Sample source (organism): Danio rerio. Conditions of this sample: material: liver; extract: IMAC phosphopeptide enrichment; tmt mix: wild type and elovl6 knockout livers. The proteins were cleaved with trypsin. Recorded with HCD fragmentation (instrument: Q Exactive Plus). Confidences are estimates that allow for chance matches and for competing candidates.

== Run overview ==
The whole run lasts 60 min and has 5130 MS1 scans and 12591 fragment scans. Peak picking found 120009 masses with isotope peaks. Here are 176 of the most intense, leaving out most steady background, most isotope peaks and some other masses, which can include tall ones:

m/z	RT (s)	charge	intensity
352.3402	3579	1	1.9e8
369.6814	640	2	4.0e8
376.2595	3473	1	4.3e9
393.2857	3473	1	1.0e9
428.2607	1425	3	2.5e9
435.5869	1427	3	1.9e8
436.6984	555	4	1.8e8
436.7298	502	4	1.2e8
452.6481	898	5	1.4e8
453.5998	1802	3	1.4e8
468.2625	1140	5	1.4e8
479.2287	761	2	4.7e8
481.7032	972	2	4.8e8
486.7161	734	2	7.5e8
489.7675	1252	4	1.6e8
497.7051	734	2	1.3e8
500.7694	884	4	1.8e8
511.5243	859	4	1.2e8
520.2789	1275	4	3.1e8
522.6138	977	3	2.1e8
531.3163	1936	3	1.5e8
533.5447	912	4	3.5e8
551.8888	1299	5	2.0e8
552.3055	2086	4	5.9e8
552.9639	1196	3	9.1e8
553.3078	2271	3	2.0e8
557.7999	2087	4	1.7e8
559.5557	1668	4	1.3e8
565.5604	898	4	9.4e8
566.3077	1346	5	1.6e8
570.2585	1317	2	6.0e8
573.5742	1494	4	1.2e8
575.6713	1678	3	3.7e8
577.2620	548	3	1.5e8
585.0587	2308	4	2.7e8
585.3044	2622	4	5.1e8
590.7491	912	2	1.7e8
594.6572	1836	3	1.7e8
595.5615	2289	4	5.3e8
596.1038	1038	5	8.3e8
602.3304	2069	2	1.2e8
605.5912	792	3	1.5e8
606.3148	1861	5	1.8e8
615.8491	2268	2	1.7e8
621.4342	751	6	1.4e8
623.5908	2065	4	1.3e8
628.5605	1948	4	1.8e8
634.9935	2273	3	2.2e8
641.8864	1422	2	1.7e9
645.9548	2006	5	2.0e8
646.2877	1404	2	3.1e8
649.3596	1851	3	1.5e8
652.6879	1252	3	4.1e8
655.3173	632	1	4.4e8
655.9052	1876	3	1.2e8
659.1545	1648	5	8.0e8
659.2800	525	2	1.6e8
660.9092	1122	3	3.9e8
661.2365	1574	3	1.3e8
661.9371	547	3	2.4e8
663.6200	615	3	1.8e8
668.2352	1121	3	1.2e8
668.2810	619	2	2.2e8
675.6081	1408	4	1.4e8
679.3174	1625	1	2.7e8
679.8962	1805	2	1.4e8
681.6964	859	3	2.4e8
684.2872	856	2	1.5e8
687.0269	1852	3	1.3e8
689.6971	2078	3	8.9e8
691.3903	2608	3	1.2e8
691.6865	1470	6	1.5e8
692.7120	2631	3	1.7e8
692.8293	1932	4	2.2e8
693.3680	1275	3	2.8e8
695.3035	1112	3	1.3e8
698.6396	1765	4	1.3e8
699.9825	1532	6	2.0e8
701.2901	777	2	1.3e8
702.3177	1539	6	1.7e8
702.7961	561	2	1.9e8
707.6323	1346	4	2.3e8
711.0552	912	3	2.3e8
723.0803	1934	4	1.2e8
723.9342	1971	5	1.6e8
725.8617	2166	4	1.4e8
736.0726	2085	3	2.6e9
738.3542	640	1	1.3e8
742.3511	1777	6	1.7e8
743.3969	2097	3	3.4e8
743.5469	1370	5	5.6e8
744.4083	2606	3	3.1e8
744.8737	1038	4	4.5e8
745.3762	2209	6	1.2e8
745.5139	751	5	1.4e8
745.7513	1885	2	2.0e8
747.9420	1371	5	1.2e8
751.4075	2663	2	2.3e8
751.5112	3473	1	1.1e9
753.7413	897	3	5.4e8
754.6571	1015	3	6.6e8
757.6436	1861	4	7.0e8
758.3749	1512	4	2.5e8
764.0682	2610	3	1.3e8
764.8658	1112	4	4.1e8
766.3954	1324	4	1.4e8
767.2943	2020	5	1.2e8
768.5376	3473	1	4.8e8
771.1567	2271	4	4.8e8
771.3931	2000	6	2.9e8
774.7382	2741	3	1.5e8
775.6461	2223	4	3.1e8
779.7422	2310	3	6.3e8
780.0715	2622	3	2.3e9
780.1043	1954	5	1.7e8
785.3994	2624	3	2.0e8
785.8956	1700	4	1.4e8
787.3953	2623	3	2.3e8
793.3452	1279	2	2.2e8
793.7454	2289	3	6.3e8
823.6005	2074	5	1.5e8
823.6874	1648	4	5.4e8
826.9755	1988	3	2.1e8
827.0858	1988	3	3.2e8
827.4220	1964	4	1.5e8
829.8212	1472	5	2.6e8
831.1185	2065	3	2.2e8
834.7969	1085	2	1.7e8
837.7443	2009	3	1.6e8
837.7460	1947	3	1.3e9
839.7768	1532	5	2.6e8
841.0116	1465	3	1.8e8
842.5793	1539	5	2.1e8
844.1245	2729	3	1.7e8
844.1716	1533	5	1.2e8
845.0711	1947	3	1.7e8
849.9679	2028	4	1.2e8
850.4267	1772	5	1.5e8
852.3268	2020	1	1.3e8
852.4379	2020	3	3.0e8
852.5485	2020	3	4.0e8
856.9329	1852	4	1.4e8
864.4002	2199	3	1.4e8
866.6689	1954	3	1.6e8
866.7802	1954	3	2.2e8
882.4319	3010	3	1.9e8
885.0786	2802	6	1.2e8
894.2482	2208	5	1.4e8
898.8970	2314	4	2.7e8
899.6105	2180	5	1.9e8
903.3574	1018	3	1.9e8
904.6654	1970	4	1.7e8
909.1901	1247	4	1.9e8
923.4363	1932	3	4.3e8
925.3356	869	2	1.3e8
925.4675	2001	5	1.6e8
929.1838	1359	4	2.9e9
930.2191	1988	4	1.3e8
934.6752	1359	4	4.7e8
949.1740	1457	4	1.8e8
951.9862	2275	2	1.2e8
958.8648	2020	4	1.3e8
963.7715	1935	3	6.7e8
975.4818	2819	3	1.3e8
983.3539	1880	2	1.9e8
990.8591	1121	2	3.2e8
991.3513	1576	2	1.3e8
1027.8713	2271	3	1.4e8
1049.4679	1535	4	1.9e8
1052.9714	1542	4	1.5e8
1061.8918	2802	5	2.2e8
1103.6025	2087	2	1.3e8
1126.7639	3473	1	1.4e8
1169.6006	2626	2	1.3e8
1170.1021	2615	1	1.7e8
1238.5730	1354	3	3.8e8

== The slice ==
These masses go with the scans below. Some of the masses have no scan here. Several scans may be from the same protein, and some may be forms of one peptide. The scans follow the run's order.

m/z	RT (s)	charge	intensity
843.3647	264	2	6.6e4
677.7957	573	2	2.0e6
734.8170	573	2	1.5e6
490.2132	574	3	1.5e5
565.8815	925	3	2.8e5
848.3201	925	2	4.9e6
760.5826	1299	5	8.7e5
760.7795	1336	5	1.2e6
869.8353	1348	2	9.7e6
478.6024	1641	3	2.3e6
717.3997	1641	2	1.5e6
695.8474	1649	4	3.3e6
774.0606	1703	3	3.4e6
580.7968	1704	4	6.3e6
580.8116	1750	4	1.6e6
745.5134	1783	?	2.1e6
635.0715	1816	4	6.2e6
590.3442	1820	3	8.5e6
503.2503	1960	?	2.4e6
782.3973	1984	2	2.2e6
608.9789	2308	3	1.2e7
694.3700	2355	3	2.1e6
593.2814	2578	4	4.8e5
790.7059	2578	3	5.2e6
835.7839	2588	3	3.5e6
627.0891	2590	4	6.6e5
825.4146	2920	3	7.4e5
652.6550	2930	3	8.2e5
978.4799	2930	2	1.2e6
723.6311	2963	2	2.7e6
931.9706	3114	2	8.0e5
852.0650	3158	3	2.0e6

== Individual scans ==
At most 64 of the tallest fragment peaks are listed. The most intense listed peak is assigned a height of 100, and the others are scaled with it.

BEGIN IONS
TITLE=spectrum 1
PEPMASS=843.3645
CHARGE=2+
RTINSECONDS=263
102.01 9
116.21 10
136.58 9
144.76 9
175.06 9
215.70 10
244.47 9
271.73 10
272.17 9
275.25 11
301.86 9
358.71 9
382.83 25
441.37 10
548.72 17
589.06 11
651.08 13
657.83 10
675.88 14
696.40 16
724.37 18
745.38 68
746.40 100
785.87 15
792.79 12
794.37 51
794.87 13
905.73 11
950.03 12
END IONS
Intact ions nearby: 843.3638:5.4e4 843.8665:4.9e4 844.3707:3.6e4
Ranked matches: no reliable match

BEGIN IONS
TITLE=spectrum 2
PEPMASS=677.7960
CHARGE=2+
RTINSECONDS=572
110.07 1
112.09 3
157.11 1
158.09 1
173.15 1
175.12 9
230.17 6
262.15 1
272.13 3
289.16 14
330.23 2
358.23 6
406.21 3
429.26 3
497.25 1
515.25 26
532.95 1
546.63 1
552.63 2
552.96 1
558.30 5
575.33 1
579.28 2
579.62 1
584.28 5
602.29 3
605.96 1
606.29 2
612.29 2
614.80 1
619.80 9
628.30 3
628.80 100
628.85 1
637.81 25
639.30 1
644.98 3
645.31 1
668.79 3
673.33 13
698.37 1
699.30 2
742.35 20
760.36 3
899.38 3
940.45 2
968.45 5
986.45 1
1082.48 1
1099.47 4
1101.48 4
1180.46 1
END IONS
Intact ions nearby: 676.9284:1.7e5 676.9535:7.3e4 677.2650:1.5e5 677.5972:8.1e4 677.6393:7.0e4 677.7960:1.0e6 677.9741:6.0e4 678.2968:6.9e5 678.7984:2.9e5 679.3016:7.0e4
Ranked matches:
1. (tmt)-QAEDS(ph)PENR, almost certain
From: Lysosome membrane protein 2a (scarb2a, Q8JGR8)
Identified fragments: imm(R-17) (112.09), y1-18 (157.11), y1-17 (158.09), y1 (175.12), whole tag (230.17), y2-17 (272.13), y2 (289.16), a1 (330.23), b1 (358.23), b2 (429.26), y4-18 (497.25), y4 (515.25), b3 (558.30), y5-98 (584.28), prec-98(2+) (628.80), prec-18(2+) (668.79), b4 (673.33), y6-98 (699.30), b5-98 (742.35), y8-98 (899.38), b7-98 (968.45), b8-98 (1082.48), b8 (1180.46)

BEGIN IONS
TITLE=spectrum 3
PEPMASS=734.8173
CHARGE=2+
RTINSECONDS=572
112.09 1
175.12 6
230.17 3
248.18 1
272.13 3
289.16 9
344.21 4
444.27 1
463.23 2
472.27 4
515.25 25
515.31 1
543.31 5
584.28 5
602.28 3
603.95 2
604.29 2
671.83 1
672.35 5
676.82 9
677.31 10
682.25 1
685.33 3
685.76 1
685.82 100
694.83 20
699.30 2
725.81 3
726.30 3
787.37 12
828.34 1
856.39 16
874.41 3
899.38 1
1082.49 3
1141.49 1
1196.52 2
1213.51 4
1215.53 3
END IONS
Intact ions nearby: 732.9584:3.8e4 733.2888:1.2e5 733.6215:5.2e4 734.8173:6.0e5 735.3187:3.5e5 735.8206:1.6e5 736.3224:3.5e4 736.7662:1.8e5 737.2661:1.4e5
Against scan 2, the neutral mass is about 114.04 Da heavier. The two peak together, so the shorter may have broken off the longer in the ion source. Shared peaks include that scan's y1, y2 and y4. Shifted by that mass: that scan's b1 to 472.27 (b2 here), b2 to 543.31 (b3 here), b3 to 672.35 (b4 here), b4 to 787.37 (b5 here).
Ranked matches:
1. (tmt)-NQAEDS(ph)PENR, almost certain
From: Lysosome membrane protein 2a (scarb2a, Q8JGR8)
Identified fragments: imm(R-17) (112.09), y1 (175.12), whole tag (230.17), y2-17 (272.13), y2 (289.16), b1 (344.21), a2 (444.27), b2 (472.27), y4 (515.25), a3 (515.31), b3 (543.31), y5-98 (584.28), b4 (672.35), y5 (682.25), prec-98(2+) (685.82), y6-98 (699.30), prec-18(2+) (725.81), prec-17(2+) (726.30), b5 (787.37), y7-98 (828.34), b6-98 (856.39), y8-98 (899.38), b8-98 (1082.49), b9-98 (1196.52)

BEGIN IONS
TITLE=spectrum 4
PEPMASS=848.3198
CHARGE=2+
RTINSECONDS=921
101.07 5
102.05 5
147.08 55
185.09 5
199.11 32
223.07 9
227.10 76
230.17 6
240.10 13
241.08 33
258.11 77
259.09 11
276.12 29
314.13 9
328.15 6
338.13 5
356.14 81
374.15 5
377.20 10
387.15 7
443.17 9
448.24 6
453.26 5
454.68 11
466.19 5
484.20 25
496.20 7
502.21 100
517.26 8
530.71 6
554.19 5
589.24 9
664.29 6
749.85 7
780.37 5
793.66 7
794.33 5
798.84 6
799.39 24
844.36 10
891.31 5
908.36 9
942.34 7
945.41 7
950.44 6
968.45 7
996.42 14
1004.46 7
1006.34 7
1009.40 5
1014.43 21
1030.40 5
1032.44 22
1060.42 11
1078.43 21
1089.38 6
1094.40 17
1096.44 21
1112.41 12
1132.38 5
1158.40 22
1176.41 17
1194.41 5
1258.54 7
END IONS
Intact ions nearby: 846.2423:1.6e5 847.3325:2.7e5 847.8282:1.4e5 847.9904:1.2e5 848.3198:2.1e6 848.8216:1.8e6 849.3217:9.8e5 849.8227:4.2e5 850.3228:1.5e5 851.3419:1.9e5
Ranked matches:
1. (tmt)-M(ox)AS(ph)M(ox)EDTSPEEQ, almost certain
From: Exopolyphosphatase PRUNE1 (prune, E7F6P6)
Identified fragments: imm(Q) (101.07), imm(E) (102.05), y1 (147.08), internal SP (185.09), internal PE-28 (199.11), internal PE (227.10), whole tag (230.17), y2-18 (258.11), y2-17 (259.09), y2 (276.12), internal SPE (314.13), internal PEE-18 (338.13), internal PEE (356.14), b1 (377.20), y3-18 (387.15), internal SPEE (443.17), b2 (448.24), y4-18 (484.20), y4 (502.21), b3-98 (517.26), y5 (589.24), b4-98 (664.29), b5 (891.31), b6-98 (908.36), b6-64 (942.34), b6 (1006.34), b7-98 (1009.40), b7-18 (1089.38), b8-98 (1096.44), b8-18 (1176.41), b8 (1194.41)

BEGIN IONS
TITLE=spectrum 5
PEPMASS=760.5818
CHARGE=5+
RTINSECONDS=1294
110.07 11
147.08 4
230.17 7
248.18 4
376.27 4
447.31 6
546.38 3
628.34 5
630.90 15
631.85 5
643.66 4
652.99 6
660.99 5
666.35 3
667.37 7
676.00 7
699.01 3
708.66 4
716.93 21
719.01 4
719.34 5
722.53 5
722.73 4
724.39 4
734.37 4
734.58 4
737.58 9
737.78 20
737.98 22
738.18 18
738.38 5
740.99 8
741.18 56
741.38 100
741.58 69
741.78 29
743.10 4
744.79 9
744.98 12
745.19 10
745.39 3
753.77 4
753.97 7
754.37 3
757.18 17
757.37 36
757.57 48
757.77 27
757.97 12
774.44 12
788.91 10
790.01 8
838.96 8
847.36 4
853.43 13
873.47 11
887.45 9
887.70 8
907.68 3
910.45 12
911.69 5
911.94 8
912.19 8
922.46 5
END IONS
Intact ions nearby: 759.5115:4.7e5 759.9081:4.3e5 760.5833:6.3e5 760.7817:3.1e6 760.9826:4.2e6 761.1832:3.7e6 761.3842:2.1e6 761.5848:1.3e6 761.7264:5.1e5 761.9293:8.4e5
Ranked matches:
1. (tmt)-AK(tmt)ETSESAANEENHS(ph)ENGDAK(tmt)TNAVAK(tmt), highly likely
From: High mobility group nucleosome-binding domain 6 (hmgn6, E7FFT5)
Identified fragments: imm(H) (110.07), whole tag (230.17), y1 (376.27), y2 (447.31), y3 (546.38), y8(2+) (630.90), b8(2+) (631.85), b14(3+) (652.99), b9(2+) (667.37), b15(3+) (708.66), y10(2+) (716.93), b10(2+) (724.39), prec-98(5+) (740.99), prec-17(5+) (757.18), prec-17(5+) 13C (757.37), prec-17(5+) 13C2 (757.57), prec-17(5+) 13C3 (757.77), b11(2+) (788.91), b12(2+) (853.43), b13(2+) (910.45)

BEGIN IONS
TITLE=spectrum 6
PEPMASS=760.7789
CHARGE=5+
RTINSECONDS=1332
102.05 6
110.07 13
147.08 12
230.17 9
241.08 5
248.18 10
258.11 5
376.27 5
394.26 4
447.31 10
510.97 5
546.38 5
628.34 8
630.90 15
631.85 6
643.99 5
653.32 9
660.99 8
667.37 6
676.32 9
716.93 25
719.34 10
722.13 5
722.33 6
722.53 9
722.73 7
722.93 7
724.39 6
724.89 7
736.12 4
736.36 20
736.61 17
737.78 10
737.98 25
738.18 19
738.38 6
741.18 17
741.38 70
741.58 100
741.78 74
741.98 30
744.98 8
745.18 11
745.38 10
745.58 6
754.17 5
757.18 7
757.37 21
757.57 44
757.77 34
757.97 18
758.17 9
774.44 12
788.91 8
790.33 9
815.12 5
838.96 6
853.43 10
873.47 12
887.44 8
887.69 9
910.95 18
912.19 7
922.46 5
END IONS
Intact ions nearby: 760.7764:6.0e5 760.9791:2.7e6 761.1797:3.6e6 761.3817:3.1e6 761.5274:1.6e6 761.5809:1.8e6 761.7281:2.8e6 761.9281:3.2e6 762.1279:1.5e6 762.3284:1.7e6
Relative to scan 5, this peptide measures about 0.99 Da heavier. The peaks in common include that scan's b10(2+), b11(2+), b12(2+), y1, y2, y3, y8(2+) and y10(2+).
Ranked matches:
1. (tmt)-AK(tmt)ETSESAANEENHS(ph)EN(deam)GDAK(tmt)TNAVAK(tmt), highly likely
From: High mobility group nucleosome-binding domain 6 (hmgn6, E7FFT5)
Identified fragments: imm(E) (102.05), imm(H) (110.07), whole tag (230.17), y1 (376.27), b3(2+) (394.26), y2 (447.31), y3 (546.38), y8(2+) (630.90), b8(2+) (631.85), y14(3+) (660.99), b9(2+) (667.37), y10(2+) (716.93), b10(2+) (724.39), b10(2+) 13C (724.89), prec-98(5+) (741.18), prec-98(5+) 13C (741.38), prec-98(5+) 13C2 (741.58), prec-98(5+) 13C3 (741.78), prec-18(5+) (757.18), prec-17(5+) (757.37), prec-17(5+) 13C (757.57), prec-17(5+) 13C2 (757.77), prec-17(5+) 13C3 (757.97), y11(2+) (774.44), b11(2+) (788.91), y12(2+) (838.96), b12(2+) (853.43), y13-98(2+) (873.47), y13(2+) (922.46)

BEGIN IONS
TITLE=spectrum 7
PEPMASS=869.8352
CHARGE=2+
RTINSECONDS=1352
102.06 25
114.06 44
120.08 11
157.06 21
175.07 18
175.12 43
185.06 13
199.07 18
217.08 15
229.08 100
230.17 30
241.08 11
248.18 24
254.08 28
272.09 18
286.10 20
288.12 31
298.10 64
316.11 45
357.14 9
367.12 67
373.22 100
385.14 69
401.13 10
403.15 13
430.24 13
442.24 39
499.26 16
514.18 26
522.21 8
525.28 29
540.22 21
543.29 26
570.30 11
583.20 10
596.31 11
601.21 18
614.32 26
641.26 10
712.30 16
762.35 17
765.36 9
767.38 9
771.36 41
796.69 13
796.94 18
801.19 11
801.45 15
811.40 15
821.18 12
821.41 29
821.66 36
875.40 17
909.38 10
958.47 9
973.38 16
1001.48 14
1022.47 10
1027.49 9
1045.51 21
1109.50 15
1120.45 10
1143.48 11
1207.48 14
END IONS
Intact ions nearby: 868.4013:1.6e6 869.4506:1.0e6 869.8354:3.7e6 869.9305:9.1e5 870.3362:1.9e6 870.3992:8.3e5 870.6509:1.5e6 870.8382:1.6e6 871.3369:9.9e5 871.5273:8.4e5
Ranked matches:
1. (ac)-ADSSESFNM(ox)ATS(ph)PTR, almost certain
From: DNA replication licensing factor MCM2 (mcm2, A0A0R4IF65)
Identified fragments: imm(E) (102.06), b1 (114.06), imm(F) (120.08), internal SS-18 (157.06), internal SS (175.07), y1 (175.12), internal SE-18 (199.07), internal SE (217.08), b2 (229.08), a3 (288.12), b3-18 (298.10), b3 (316.11), y3 (373.22), b4-18 (385.14), b4 (403.15), y4-98 (442.24), b5-18 (514.18), y4-18 (522.21), y4 (540.22), y5-98 (543.29), b6-18 (601.21), y6-98 (614.32), y5 (641.26), y6 (712.30), y8-98 (875.40), y8-64 (909.38), y8 (973.38), y9-98 (1022.47), y10-98 (1109.50), y9 (1120.45), y10-64 (1143.48), y10 (1207.48)

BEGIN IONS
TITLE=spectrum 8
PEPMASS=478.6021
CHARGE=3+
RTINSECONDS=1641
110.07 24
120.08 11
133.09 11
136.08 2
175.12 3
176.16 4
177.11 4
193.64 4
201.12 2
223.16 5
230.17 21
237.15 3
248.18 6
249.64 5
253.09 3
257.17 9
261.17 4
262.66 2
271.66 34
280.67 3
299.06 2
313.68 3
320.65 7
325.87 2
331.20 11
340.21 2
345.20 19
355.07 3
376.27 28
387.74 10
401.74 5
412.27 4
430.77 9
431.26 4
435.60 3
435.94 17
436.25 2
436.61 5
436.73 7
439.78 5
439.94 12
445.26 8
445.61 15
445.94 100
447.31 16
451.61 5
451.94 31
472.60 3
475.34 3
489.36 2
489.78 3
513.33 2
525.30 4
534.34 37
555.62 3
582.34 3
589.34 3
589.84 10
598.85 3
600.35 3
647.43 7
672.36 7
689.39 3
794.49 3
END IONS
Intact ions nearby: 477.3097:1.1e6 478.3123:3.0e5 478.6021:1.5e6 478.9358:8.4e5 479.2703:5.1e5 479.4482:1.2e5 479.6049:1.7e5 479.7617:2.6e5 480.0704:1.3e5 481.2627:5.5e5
Ranked matches:
1. (tmt)-RSS(ph)FLSAK(tmt), highly likely
2. (tmt)-RS(ph)SFLSAK(tmt), less likely
From: Rap guanine nucleotide exchange factor 2 isoform X2 (rapgef2a, A0AC58JK83)
Identified fragments (best match): imm(F) (120.08), b1(2+) (193.64), internal LS (201.12), whole tag (230.17), b2(2+) (237.15), b3-98(2+) (271.66), b3(2+) (320.65), b4-98(2+) (345.20), y1 (376.27), b5-98(2+) (401.74), b6-98(2+) (445.26), prec-98(3+) (445.94), y2 (447.31), prec-18(3+) (472.60), y3 (534.34), y4 (647.43), b4-98 (689.39), y5 (794.49)

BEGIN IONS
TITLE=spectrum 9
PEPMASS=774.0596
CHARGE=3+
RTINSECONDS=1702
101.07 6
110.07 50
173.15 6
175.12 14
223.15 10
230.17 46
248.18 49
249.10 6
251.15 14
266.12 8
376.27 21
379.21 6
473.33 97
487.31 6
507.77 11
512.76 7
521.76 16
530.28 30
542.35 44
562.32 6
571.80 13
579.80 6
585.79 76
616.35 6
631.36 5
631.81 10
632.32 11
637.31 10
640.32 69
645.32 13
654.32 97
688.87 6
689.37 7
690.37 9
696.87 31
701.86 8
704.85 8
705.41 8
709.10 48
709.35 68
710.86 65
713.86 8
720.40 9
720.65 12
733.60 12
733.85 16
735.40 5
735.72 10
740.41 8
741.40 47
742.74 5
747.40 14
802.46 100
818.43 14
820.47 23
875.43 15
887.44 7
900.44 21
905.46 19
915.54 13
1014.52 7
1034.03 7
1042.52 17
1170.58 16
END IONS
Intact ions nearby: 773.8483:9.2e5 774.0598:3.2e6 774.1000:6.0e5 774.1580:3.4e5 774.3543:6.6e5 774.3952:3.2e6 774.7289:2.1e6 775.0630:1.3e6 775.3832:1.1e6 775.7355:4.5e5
Ranked matches:
1. (tmt)-NAFQQSHQHLPYS(ph)PK(tmt), almost certain
From: Mitotic interactor and substrate of PLK1 isoform X1 (misp, A0A0R4IHS7)
Identified fragments: imm(Q) (101.07), imm(H) (110.07), internal HL-28 (223.15), whole tag (230.17), internal HL (251.15), internal HQ (266.12), y1 (376.27), internal QHL (379.21), y2 (473.33), b7-18(2+) (512.76), b7(2+) (521.76), y3-98 (542.35), b3 (562.32), b8(2+) (585.79), y3 (640.32), b9-18(2+) (645.32), b9(2+) (654.32), b4 (690.37), b10-18(2+) (701.86), y4-98 (705.41), b10(2+) (710.86), prec-98(3+) (741.40), y5-98 (802.46), b5 (818.43), b13-98(2+) (875.43), y5 (900.44), b6 (905.46), y6-98 (915.54), a7 (1014.52), b7 (1042.52), b8 (1170.58)

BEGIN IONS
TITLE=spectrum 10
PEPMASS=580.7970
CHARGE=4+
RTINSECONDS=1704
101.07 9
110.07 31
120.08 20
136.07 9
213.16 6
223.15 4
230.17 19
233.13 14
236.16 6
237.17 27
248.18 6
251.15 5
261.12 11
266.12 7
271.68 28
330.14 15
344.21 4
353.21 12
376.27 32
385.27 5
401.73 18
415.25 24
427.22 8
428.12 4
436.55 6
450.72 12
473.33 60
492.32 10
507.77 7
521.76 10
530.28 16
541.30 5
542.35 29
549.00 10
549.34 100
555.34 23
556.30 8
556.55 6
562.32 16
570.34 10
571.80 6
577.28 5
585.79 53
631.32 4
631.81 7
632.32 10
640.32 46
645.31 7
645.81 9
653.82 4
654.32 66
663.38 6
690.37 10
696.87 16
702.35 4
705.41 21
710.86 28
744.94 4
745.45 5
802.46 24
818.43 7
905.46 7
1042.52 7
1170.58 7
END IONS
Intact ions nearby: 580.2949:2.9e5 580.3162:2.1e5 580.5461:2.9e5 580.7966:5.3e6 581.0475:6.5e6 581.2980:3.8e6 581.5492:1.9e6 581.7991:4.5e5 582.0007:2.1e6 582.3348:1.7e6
The same neutral mass as scan 9, at another charge and at about the same time. Shared peaks include that scan's b7(2+), b8, b8(2+), b9(2+), b10(2+), y1, y2 and y3.
Ranked matches:
1. (tmt)-NAFQQSHQHLPYS(ph)PK(tmt), almost certain
From: Mitotic interactor and substrate of PLK1 isoform X1 (misp, A0A0R4IHS7)
Identified fragments: imm(Q) (101.07), imm(H) (110.07), imm(F) (120.08), imm(Y) (136.07), internal HL-28 (223.15), whole tag (230.17), internal PY-28 (233.13), y2(2+) (237.17), internal HL (251.15), internal PY (261.12), internal HQ (266.12), y3-98(2+) (271.68), b1 (344.21), y4-98(2+) (353.21), y1 (376.27), y5-98(2+) (401.73), b2 (415.25), internal PYS(ph) (428.12), b9(3+) (436.55), y5(2+) (450.72), y2 (473.33), b7(2+) (521.76), y3-98 (542.35), prec-98(4+) (556.30), prec-98(4+) 13C (556.55), b3 (562.32), b8-17(2+) (577.28), b8(2+) (585.79), y3 (640.32), b9-18(2+) (645.31), b9-17(2+) (645.81), b9(2+) (654.32), b4 (690.37), b10-17(2+) (702.35), y4-98 (705.41), b10(2+) (710.86), y5-98 (802.46), b5 (818.43), b6 (905.46), b7 (1042.52), b8 (1170.58)

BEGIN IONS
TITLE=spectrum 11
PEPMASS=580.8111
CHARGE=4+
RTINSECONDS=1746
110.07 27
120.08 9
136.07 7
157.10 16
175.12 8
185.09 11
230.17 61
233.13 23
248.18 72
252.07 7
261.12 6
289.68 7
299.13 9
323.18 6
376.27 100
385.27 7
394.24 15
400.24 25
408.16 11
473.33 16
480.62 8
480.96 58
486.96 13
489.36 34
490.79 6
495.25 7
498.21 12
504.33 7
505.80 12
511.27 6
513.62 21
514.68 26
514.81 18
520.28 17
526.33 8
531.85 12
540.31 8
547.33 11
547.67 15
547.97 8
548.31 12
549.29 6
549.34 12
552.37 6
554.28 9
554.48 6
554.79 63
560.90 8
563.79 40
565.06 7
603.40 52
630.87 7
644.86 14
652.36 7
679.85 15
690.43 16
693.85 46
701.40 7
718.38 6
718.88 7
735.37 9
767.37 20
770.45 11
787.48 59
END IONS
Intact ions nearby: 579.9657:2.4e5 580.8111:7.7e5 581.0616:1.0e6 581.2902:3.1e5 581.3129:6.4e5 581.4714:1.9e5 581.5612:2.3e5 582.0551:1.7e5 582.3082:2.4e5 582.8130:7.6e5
Ranked matches:
1. (tmt)-TS(ph)PSK(tmt)SPYM(ox)PSNIK(tmt), more likely than not
2. (tmt)-T(ph)SPSK(tmt)SPYM(ox)PSNIK(tmt), less likely
From: AT-rich interactive domain-containing protein 1A isoform X1 (arid1aa, A0A8M9PDQ2)
Identified fragments (best match): imm(Y) (136.07), internal PS-28 (157.10), internal PS (185.09), whole tag (230.17), internal PY-28 (233.13), internal PY (261.12), internal PSN (299.13), y1 (376.27), y5(2+) (394.24), b2-98 (400.24), internal PYM(ox) (408.16), y2 (489.36), b2 (498.21), b5-18(2+) (511.27), b6-98(2+) (514.81), b5(2+) (520.28), y7(2+) (549.29), b6-18(2+) (554.79), b6(2+) (563.79), y3 (603.40), b8-98(2+) (644.86), y4 (690.43), b8(2+) (693.85), b9-98(2+) (718.38), b9-98(2+) 13C (718.88), b9(2+) (767.37), y5-17 (770.45), y5 (787.48)

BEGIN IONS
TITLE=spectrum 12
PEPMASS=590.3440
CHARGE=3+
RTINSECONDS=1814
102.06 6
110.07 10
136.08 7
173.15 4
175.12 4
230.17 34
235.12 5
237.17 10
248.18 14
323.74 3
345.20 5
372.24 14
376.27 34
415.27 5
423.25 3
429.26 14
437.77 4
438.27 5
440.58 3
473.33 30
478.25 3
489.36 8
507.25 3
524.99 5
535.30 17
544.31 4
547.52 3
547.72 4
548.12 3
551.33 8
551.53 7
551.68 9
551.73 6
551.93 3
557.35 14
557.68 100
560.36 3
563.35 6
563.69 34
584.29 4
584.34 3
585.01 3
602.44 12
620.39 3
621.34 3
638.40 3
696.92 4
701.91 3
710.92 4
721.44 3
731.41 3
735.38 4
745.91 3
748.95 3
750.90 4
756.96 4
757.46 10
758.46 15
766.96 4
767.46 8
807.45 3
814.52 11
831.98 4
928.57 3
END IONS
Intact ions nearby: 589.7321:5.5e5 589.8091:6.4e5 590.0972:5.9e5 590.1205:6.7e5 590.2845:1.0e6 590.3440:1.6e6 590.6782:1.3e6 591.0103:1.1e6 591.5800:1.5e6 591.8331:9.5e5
Ranked matches:
1. (tmt)-SK(tmt)S(ph)NPDILK(tmt), about even
2. (tmt)-S(ph)K(tmt)SNPDILK(tmt), less likely
From: Myosin phosphatase Rho-interacting protein isoform X1 (mprip, A0AC58GWG1)
Identified fragments (best match): whole tag (230.17), b3-98(2+) (372.24), y1 (376.27), b4-98(2+) (429.26), b4(2+) (478.25), y2 (489.36), b6-98(2+) (535.30), prec-98(3+) (557.68), b6(2+) (584.29), prec-18(3+) (584.34), y3 (602.44), y5 (814.52), y6 (928.57)

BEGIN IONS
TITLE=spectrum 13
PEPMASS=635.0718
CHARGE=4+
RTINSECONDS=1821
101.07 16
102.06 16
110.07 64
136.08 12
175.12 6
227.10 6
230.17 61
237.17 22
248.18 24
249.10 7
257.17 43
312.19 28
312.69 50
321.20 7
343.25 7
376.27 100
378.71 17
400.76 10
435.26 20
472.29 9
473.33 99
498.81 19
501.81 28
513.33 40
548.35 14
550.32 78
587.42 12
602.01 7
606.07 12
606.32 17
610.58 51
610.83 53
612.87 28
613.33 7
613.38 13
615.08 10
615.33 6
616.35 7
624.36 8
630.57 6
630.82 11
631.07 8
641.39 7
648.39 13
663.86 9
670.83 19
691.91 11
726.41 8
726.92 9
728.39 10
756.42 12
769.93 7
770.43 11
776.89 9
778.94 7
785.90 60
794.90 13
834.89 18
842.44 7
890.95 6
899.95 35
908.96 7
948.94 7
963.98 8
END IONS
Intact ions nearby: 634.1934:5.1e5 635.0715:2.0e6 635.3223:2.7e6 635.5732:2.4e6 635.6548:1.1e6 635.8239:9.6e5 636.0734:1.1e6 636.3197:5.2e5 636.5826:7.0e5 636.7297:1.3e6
Ranked matches:
1. (tmt)-LSLTRPSN(deam)GS(ph)TEDIDQHK(tmt), highly likely
From: Leucine-rich repeat and calponin homology domain-containing protein 1 isoform X1 (lrch1, A0A8M9QG10)
Identified fragments: imm(Q) (101.07), imm(E) (102.06), imm(H) (110.07), whole tag (230.17), y2(2+) (257.17), y3-17(2+) (312.69), y3(2+) (321.20), b1 (343.25), y1 (376.27), y4(2+) (378.71), b5(2+) (400.76), y5(2+) (435.26), y2 (513.33), b8(2+) (550.32), prec-98(4+) (610.58), prec-98(4+) 13C (610.83), b10-98(2+) (613.33), y3-17 (624.36), prec-18(4+) (630.57), prec-17(4+) (630.82), prec-17(4+) 13C (631.07), y3 (641.39), b11-98(2+) (663.86), y10-98(2+) (670.83), b12-98(2+) (728.39), y4 (756.42), b13-98(2+) (785.90), b13(2+) (834.89), b14-98(2+) (842.44), b15-98(2+) (899.95), b15(2+) (948.94), b16-98(2+) (963.98)

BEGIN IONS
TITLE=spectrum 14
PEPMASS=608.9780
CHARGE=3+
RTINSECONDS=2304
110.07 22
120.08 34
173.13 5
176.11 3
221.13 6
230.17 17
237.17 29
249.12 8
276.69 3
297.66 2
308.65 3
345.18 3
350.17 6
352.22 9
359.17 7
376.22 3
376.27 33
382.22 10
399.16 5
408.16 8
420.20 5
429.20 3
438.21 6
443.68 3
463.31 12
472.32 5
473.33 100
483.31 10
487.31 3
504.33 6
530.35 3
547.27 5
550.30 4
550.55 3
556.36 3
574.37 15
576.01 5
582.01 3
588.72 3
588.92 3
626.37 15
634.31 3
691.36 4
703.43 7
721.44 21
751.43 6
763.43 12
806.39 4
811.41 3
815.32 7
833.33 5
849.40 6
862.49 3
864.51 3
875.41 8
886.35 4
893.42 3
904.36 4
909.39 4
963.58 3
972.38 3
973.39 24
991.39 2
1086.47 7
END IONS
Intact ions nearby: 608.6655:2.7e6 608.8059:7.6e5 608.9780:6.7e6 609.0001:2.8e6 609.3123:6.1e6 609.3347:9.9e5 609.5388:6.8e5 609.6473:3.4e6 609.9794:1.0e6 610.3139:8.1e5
Ranked matches:
1. (tmt)-TM(ox)S(ph)STASIFTPK(tmt), more likely than not
2. (tmt)-T(ph)M(ox)SSTASIFTPK(tmt), less likely
3. (tmt)-TM(ox)SS(ph)TASIFTPK(tmt), less likely
From: Mitotic interactor and substrate of PLK1 isoform X1 (misp, A0A0R4IHS7)
Identified fragments (best match): imm(F) (120.08), internal FT-28 (221.13), whole tag (230.17), y2(2+) (237.17), internal FT (249.12), y4-18(2+) (352.22), y1 (376.27), y2 (473.33), b3-98 (547.27), y3-18 (556.36), y3 (574.37), b4-98 (634.31), y4-18 (703.43), y4 (721.44), b6-98 (806.39), b5-18 (815.32), b5 (833.33), b6-18 (886.35), b7-98 (893.42), b6 (904.36), b7-18 (973.39), b7 (991.39), b8-18 (1086.47)

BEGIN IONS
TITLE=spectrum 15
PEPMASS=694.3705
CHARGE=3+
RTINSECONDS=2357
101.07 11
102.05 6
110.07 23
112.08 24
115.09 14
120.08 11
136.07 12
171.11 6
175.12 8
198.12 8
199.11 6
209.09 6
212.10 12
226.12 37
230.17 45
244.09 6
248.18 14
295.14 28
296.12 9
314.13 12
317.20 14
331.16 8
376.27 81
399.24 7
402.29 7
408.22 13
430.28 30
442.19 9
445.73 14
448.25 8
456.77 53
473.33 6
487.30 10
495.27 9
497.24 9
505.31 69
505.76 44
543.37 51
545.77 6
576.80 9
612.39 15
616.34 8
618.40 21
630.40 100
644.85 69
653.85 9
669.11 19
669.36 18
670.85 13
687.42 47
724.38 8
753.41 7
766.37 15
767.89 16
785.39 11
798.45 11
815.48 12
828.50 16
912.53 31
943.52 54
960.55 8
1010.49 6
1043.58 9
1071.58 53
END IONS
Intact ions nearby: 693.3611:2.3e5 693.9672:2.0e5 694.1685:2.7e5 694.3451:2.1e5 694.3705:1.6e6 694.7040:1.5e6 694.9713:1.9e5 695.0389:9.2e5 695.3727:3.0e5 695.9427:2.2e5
Ranked matches:
1. (tmt)-SILSPTDQPQS(ph)LEK(tmt), almost certain
From: Mitotic interactor and substrate of PLK1 isoform X1 (misp, A0A0R4IHS7)
Identified fragments: imm(Q) (101.07), imm(E) (102.05), internal PT-28 (171.11), internal QP-28 (198.12), internal PT (199.11), internal QP (226.12), whole tag (230.17), internal DQ (244.09), internal PTD-18 (296.12), internal PTD (314.13), b1 (317.20), y1 (376.27), a2 (402.29), b2 (430.28), internal PTDQ (442.19), y6-98(2+) (456.77), y2-18 (487.30), y6-17(2+) (497.24), y2 (505.31), y6(2+) (505.76), b3 (543.37), b4-18 (612.39), y3 (618.40), b4 (630.40), y4-98 (687.42), y4 (785.39), y5-98 (815.48), b6 (828.50), y6-98 (912.53), b7 (943.52), y6 (1010.49), a8 (1043.58), b8 (1071.58)

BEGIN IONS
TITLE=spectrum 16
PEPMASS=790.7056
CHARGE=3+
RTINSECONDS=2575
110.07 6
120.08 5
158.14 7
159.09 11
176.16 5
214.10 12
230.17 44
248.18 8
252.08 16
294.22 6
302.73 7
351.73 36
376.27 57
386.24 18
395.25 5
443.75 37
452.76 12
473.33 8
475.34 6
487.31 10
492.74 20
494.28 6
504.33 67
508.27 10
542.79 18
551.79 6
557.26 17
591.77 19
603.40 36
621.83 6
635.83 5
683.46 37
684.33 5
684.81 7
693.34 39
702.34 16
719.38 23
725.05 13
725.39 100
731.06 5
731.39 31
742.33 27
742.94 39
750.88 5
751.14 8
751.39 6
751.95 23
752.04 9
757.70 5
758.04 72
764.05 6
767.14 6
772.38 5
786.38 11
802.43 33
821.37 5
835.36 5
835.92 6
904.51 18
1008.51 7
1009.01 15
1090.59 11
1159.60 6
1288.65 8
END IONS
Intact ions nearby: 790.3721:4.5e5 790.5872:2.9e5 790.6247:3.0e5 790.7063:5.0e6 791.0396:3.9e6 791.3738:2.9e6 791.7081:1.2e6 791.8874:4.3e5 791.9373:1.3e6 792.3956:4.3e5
Ranked matches:
1. (tmt)-K(tmt)DS(ph)DES(ph)WDWVQK(tmt), almost certain
From: Integrin alpha-9 (itga9, F1Q8T4)
Identified fragments: imm(W) (159.09), whole tag (230.17), b1(2+) (294.22), b2(2+) (351.73), y1 (376.27), b3-98(2+) (386.24), y4(2+) (395.25), b4-98(2+) (443.75), y5(2+) (452.76), y2-17 (487.31), b4(2+) (492.74), y2 (504.33), b5-98(2+) (508.27), b5(2+) (557.26), b6-98(2+) (591.77), y3 (603.40), b7-98(2+) (684.81), y9-98(2+) (702.34), b8-98(2+) (742.33), prec-98(3+) (758.04), b9-98(2+) (835.36), y5 (904.51), y6 (1090.59), y7-98 (1159.60), y8-98 (1288.65)

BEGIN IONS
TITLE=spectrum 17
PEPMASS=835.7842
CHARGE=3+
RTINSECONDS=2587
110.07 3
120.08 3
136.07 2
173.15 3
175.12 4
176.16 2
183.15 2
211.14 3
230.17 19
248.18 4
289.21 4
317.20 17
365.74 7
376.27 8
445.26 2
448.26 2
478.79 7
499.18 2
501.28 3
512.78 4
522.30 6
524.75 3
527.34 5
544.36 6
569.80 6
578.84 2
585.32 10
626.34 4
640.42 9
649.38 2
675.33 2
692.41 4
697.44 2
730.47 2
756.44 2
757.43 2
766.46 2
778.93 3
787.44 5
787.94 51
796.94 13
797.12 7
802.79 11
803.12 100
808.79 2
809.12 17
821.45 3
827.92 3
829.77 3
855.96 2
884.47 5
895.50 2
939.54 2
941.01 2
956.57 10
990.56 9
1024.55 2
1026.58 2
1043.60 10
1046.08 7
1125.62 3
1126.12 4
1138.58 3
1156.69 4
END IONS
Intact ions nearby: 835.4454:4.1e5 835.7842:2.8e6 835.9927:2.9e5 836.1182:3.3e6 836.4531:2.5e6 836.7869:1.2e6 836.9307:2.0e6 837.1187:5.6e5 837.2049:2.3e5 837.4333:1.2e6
Ranked matches:
1. (tmt)-SPLIGS(ph)EENLLSPETPK(tmt)R, almost certain
From: Mitotic interactor and substrate of PLK1 isoform X1 (misp, A0A0R4IHS7)
Identified fragments: y1 (175.12), internal PL-28 (183.15), internal PL (211.14), whole tag (230.17), a1 (289.21), b1 (317.20), y4(2+) (365.74), y6(2+) (478.79), y7(2+) (522.30), b3 (527.34), y8(2+) (578.84), b4 (640.42), y10(2+) (692.41), b5 (697.44), y4 (730.47), b6-98 (766.46), prec-98(3+) (803.12), y12(2+) (821.45), prec-18(3+) (829.77), y13-98(2+) (855.96), y14-98(2+) (884.47), b7-98 (895.50), y6-17 (939.54), y15-98(2+) (941.01), y6 (956.57), b8-98 (1024.55), y7-17 (1026.58), y7 (1043.60), y17-98(2+) (1046.08), b9-98 (1138.58), y8 (1156.69)

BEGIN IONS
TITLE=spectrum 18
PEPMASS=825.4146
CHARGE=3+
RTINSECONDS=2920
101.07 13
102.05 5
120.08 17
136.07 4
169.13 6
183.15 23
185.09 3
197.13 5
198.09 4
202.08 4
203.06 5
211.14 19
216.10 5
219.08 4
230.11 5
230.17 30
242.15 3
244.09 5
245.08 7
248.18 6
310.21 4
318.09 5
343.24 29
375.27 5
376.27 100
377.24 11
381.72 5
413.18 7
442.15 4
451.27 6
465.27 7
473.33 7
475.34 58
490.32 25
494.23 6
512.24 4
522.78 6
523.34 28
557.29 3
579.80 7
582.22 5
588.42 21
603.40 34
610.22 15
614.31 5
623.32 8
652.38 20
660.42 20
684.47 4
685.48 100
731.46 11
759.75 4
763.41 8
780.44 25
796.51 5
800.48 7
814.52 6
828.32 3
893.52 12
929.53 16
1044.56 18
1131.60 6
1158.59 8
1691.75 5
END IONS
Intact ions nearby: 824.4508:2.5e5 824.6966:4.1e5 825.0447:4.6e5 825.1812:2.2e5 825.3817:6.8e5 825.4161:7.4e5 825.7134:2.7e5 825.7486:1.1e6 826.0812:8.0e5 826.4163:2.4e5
Ranked matches:
1. (tmt)-FILGAS(ph)EDNSSDDEPLVK(tmt), highly likely
From: Acetyl-CoA carboxylase 2 isoform X1 (acacb, A0AC58JNX1)
Identified fragments: imm(E) (102.05), imm(F) (120.08), internal PL-28 (183.15), internal NS (202.08), internal SD (203.06), internal PL (211.14), whole tag (230.17), internal LGA (242.15), internal ED (245.08), internal PLV (310.21), internal SDD (318.09), y4(2+) (343.24), y1 (376.27), b1 (377.24), y2 (475.34), b2 (490.32), y3 (588.42), b3 (603.40), b4 (660.42), y4 (685.48), b5 (731.46), y5-18 (796.51), b6-98 (800.48), y5 (814.52), b7-98 (929.53), y8 (1131.60), b9-98 (1158.59), b14-98 (1691.75)

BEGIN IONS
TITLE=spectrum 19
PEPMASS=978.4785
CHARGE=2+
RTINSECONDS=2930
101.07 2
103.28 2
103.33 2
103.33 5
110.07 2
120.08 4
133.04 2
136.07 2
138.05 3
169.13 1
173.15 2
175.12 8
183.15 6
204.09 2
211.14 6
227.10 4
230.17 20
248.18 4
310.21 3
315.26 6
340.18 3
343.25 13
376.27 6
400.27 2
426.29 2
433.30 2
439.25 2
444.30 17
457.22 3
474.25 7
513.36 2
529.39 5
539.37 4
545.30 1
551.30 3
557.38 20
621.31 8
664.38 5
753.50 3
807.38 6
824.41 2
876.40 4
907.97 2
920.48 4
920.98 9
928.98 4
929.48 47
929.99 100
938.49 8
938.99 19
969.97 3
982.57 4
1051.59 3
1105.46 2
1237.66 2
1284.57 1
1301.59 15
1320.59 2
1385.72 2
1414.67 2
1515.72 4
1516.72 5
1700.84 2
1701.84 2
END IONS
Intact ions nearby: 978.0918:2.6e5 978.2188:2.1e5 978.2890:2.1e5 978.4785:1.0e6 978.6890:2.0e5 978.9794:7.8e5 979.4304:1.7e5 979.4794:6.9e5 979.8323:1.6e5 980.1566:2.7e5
Ranked matches:
1. (tmt)-LTLPVNDS(ph)GEFPAMR, almost certain
From: Acetyl-CoA carboxylase 2 isoform X1 (acacb, A0AC58JNX1)
Identified fragments: imm(F) (120.08), y1 (175.12), internal LP-28 (183.15), internal LP (211.14), whole tag (230.17), internal LPV (310.21), a1 (315.26), b1 (343.25), b2-18 (426.29), b2 (444.30), y4-17 (457.22), y4 (474.25), a3 (529.39), b3-18 (539.37), b3 (557.38), y5 (621.31), b5 (753.50), y7 (807.38), y8-98 (876.40), prec-98(2+) (929.48), prec-98(2+) 13C (929.99), prec-17(2+) (969.97), b7 (982.57), b8-98 (1051.59), y10-98 (1105.46), b10-98 (1237.66), y12-98 (1301.59), y13-98 (1414.67), y14-98 (1515.72), y14-98 13C (1516.72)

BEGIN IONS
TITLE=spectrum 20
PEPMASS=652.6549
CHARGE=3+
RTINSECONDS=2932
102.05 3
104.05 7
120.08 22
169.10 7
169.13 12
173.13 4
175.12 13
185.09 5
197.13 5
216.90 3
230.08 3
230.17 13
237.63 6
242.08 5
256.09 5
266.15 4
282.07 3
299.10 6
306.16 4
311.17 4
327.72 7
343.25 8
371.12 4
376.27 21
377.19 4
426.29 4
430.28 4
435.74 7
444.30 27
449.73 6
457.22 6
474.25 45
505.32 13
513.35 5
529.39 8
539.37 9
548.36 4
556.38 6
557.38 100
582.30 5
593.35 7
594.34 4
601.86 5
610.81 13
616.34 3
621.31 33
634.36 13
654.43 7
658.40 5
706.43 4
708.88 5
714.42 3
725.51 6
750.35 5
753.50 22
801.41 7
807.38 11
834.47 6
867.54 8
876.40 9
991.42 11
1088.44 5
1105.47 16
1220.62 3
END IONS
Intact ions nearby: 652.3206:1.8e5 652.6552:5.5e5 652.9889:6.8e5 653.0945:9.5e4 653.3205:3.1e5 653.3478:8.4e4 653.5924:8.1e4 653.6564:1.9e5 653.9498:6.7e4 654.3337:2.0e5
Same neutral mass as scan 19, in a different charge state and at about the same time. The peaks in common include that scan's b1, b2, b3, b5, y1, y4, y5 and y7.
Ranked matches:
1. (tmt)-LTLPVNDS(ph)GEFPAMR, almost certain
From: Acetyl-CoA carboxylase 2 isoform X1 (acacb, A0AC58JNX1)
Identified fragments: imm(E) (102.05), imm(M) (104.05), imm(F) (120.08), internal PA (169.10), internal PV-28 (169.13), y1 (175.12), internal PV (197.13), internal ND (230.08), whole tag (230.17), y4(2+) (237.63), y2 (306.16), internal PVN (311.17), b1 (343.25), y3 (377.19), b2-18 (426.29), b2 (444.30), y4-17 (457.22), y4 (474.25), a3 (529.39), b3-18 (539.37), b3 (557.38), y5 (621.31), b4 (654.43), a5 (725.51), y6 (750.35), b5 (753.50), y7 (807.38), b6 (867.54), y8-98 (876.40), y9-98 (991.42), y10-98 (1105.47)

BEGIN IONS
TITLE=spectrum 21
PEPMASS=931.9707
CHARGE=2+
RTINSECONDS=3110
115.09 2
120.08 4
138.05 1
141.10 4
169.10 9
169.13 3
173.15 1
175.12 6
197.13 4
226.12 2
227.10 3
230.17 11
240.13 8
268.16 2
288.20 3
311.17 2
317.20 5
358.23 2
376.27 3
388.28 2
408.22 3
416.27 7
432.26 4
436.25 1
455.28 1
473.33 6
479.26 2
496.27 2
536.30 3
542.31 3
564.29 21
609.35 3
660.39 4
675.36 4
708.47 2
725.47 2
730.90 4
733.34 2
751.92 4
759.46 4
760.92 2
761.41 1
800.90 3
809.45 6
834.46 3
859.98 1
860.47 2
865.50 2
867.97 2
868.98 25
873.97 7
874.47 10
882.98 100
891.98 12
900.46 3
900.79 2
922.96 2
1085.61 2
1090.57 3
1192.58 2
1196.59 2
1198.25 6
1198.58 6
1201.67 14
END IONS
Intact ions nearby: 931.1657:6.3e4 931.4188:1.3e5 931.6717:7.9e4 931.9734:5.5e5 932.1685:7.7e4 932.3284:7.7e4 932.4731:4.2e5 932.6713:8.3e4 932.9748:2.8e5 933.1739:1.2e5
Ranked matches:
1. (tmt)-QPT(ph)PY(ph)NK(tmt)QLR, about even
From: Si:dkeyp-114g9.1 (si:dkeyp-114g9.1, Q1L8B4), if the peptide is right
Identified fragments: y1 (175.12), whole tag (230.17), y2 (288.20), b1 (358.23), b2 (455.28), b4 (733.34), prec-98(2+) (882.98), prec-18(2+) (922.96)

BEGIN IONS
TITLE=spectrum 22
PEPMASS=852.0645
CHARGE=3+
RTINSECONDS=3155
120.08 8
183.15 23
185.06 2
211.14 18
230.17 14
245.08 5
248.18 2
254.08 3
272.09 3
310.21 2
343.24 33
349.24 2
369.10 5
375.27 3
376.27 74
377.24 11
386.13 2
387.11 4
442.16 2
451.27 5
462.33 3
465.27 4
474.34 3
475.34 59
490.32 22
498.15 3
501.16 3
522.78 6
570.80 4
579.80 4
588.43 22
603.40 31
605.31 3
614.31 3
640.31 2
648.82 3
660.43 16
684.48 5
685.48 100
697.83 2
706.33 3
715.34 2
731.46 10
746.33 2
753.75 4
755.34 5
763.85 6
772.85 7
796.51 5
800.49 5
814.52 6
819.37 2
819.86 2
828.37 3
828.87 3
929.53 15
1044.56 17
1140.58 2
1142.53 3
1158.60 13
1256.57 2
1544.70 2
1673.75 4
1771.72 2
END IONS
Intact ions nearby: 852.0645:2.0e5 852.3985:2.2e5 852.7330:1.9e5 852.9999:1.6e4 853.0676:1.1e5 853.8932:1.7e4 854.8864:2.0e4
Against scan 18, the neutral mass is about 79.95 Da heavier. Shared peaks include scan 18's b4, b5, y1, y2, y3, y4, y4(2+) and y5.
Ranked matches:
1. (tmt)-FILGAS(ph)EDNSS(ph)DDEPLVK(tmt), more likely than not
2. (tmt)-FILGAS(ph)EDNS(ph)SDDEPLVK(tmt), less likely
From: Acetyl-CoA carboxylase 2 isoform X1 (acacb, A0AC58JNX1)
Identified fragments (best match): imm(F) (120.08), internal PL-28 (183.15), internal PL (211.14), whole tag (230.17), internal ED (245.08), internal PLV (310.21), y4(2+) (343.24), a1 (349.24), y1 (376.27), b1 (377.24), a2 (462.33), y2 (475.34), b2 (490.32), y3 (588.43), b3 (603.40), b4 (660.43), y4 (685.48), y10-18(2+) (697.83), b5 (731.46), y11-18(2+) (755.34), y5-18 (796.51), b6-98 (800.49), y5 (814.52), y12-18(2+) (819.86), y12(2+) (828.87), b8 (1142.53), b9-98 (1158.60), b9 (1256.57), b14-98 (1771.72)

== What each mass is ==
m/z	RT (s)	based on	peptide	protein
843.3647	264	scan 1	not assigned	-
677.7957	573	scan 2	(tmt)-QAEDS(ph)PENR	scarb2a
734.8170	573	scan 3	(tmt)-NQAEDS(ph)PENR	scarb2a
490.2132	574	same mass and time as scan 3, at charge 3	(tmt)-NQAEDS(ph)PENR	scarb2a
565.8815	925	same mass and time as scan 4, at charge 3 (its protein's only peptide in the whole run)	(tmt)-M(ox)AS(ph)M(ox)EDTSPEEQ	prune (rests on one peptide)
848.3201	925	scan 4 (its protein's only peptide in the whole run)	(tmt)-M(ox)AS(ph)M(ox)EDTSPEEQ	prune (rests on one peptide)
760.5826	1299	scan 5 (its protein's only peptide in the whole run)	(tmt)-AK(tmt)ETSESAANEENHS(ph)ENGDAK(tmt)TNAVAK(tmt)	hmgn6 (rests on one peptide)
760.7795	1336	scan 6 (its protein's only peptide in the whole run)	(tmt)-AK(tmt)ETSESAANEENHS(ph)EN(deam)GDAK(tmt)TNAVAK(tmt)	hmgn6 (rests on one peptide)
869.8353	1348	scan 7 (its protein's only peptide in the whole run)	(ac)-ADSSESFNM(ox)ATS(ph)PTR	mcm2 (rests on one peptide)
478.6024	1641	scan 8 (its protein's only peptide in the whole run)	(tmt)-RSS(ph)FLSAK(tmt) (site uncertain)	rapgef2a (rests on one peptide)
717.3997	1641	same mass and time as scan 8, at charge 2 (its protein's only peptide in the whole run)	(tmt)-RSS(ph)FLSAK(tmt) (site uncertain)	rapgef2a (rests on one peptide)
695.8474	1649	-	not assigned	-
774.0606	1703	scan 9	(tmt)-NAFQQSHQHLPYS(ph)PK(tmt)	misp
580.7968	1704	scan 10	(tmt)-NAFQQSHQHLPYS(ph)PK(tmt)	misp
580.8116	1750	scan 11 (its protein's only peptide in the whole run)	(tmt)-TS(ph)PSK(tmt)SPYM(ox)PSNIK(tmt) (site uncertain)	arid1aa (rests on one peptide)
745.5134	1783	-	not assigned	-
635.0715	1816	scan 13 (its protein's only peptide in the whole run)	(tmt)-LSLTRPSN(deam)GS(ph)TEDIDQHK(tmt)	lrch1 (rests on one peptide)
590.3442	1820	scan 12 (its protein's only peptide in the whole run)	(tmt)-SK(tmt)S(ph)NPDILK(tmt) (site uncertain)	mprip (rests on one peptide)
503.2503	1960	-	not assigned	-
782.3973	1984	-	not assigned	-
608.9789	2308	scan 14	(tmt)-TM(ox)S(ph)STASIFTPK(tmt) (site uncertain)	misp
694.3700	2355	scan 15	(tmt)-SILSPTDQPQS(ph)LEK(tmt)	misp
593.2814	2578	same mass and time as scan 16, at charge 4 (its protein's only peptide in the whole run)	(tmt)-K(tmt)DS(ph)DES(ph)WDWVQK(tmt)	itga9 (rests on one peptide)
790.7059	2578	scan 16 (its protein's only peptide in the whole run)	(tmt)-K(tmt)DS(ph)DES(ph)WDWVQK(tmt)	itga9 (rests on one peptide)
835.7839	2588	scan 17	(tmt)-SPLIGS(ph)EENLLSPETPK(tmt)R	misp
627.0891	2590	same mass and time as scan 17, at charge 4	(tmt)-SPLIGS(ph)EENLLSPETPK(tmt)R	misp
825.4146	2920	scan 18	(tmt)-FILGAS(ph)EDNSSDDEPLVK(tmt)	acacb
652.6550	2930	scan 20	(tmt)-LTLPVNDS(ph)GEFPAMR	acacb
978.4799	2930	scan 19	(tmt)-LTLPVNDS(ph)GEFPAMR	acacb
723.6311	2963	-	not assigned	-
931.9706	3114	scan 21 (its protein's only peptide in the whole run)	(tmt)-QPT(ph)PY(ph)NK(tmt)QLR (uncertain)	si:dkeyp-114g9.1, if the peptide is right (rests on one peptide)
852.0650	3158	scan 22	(tmt)-FILGAS(ph)EDNSS(ph)DDEPLVK(tmt) (site uncertain)	acacb

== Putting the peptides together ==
- Scans 2 and 3: 2 peptides of Lysosome membrane protein 2a (scarb2a, Q8JGR8). These scans cover residues 501-510 of its 531 residues.
- Scans 9, 10, 14, 15 and 17: 4 peptides of Mitotic interactor and substrate of PLK1 isoform X1 (misp, A0A0R4IHS7). These scans cover residues 92-105, 341-355, 360-371 and 753-770 of its 928 residues.
- Scans 18, 19, 20 and 22: 2 peptides of Acetyl-CoA carboxylase 2 isoform X1 (acacb, A0AC58JNX1). These scans cover residues 70-87 and 1261-1275 of its 2386 residues.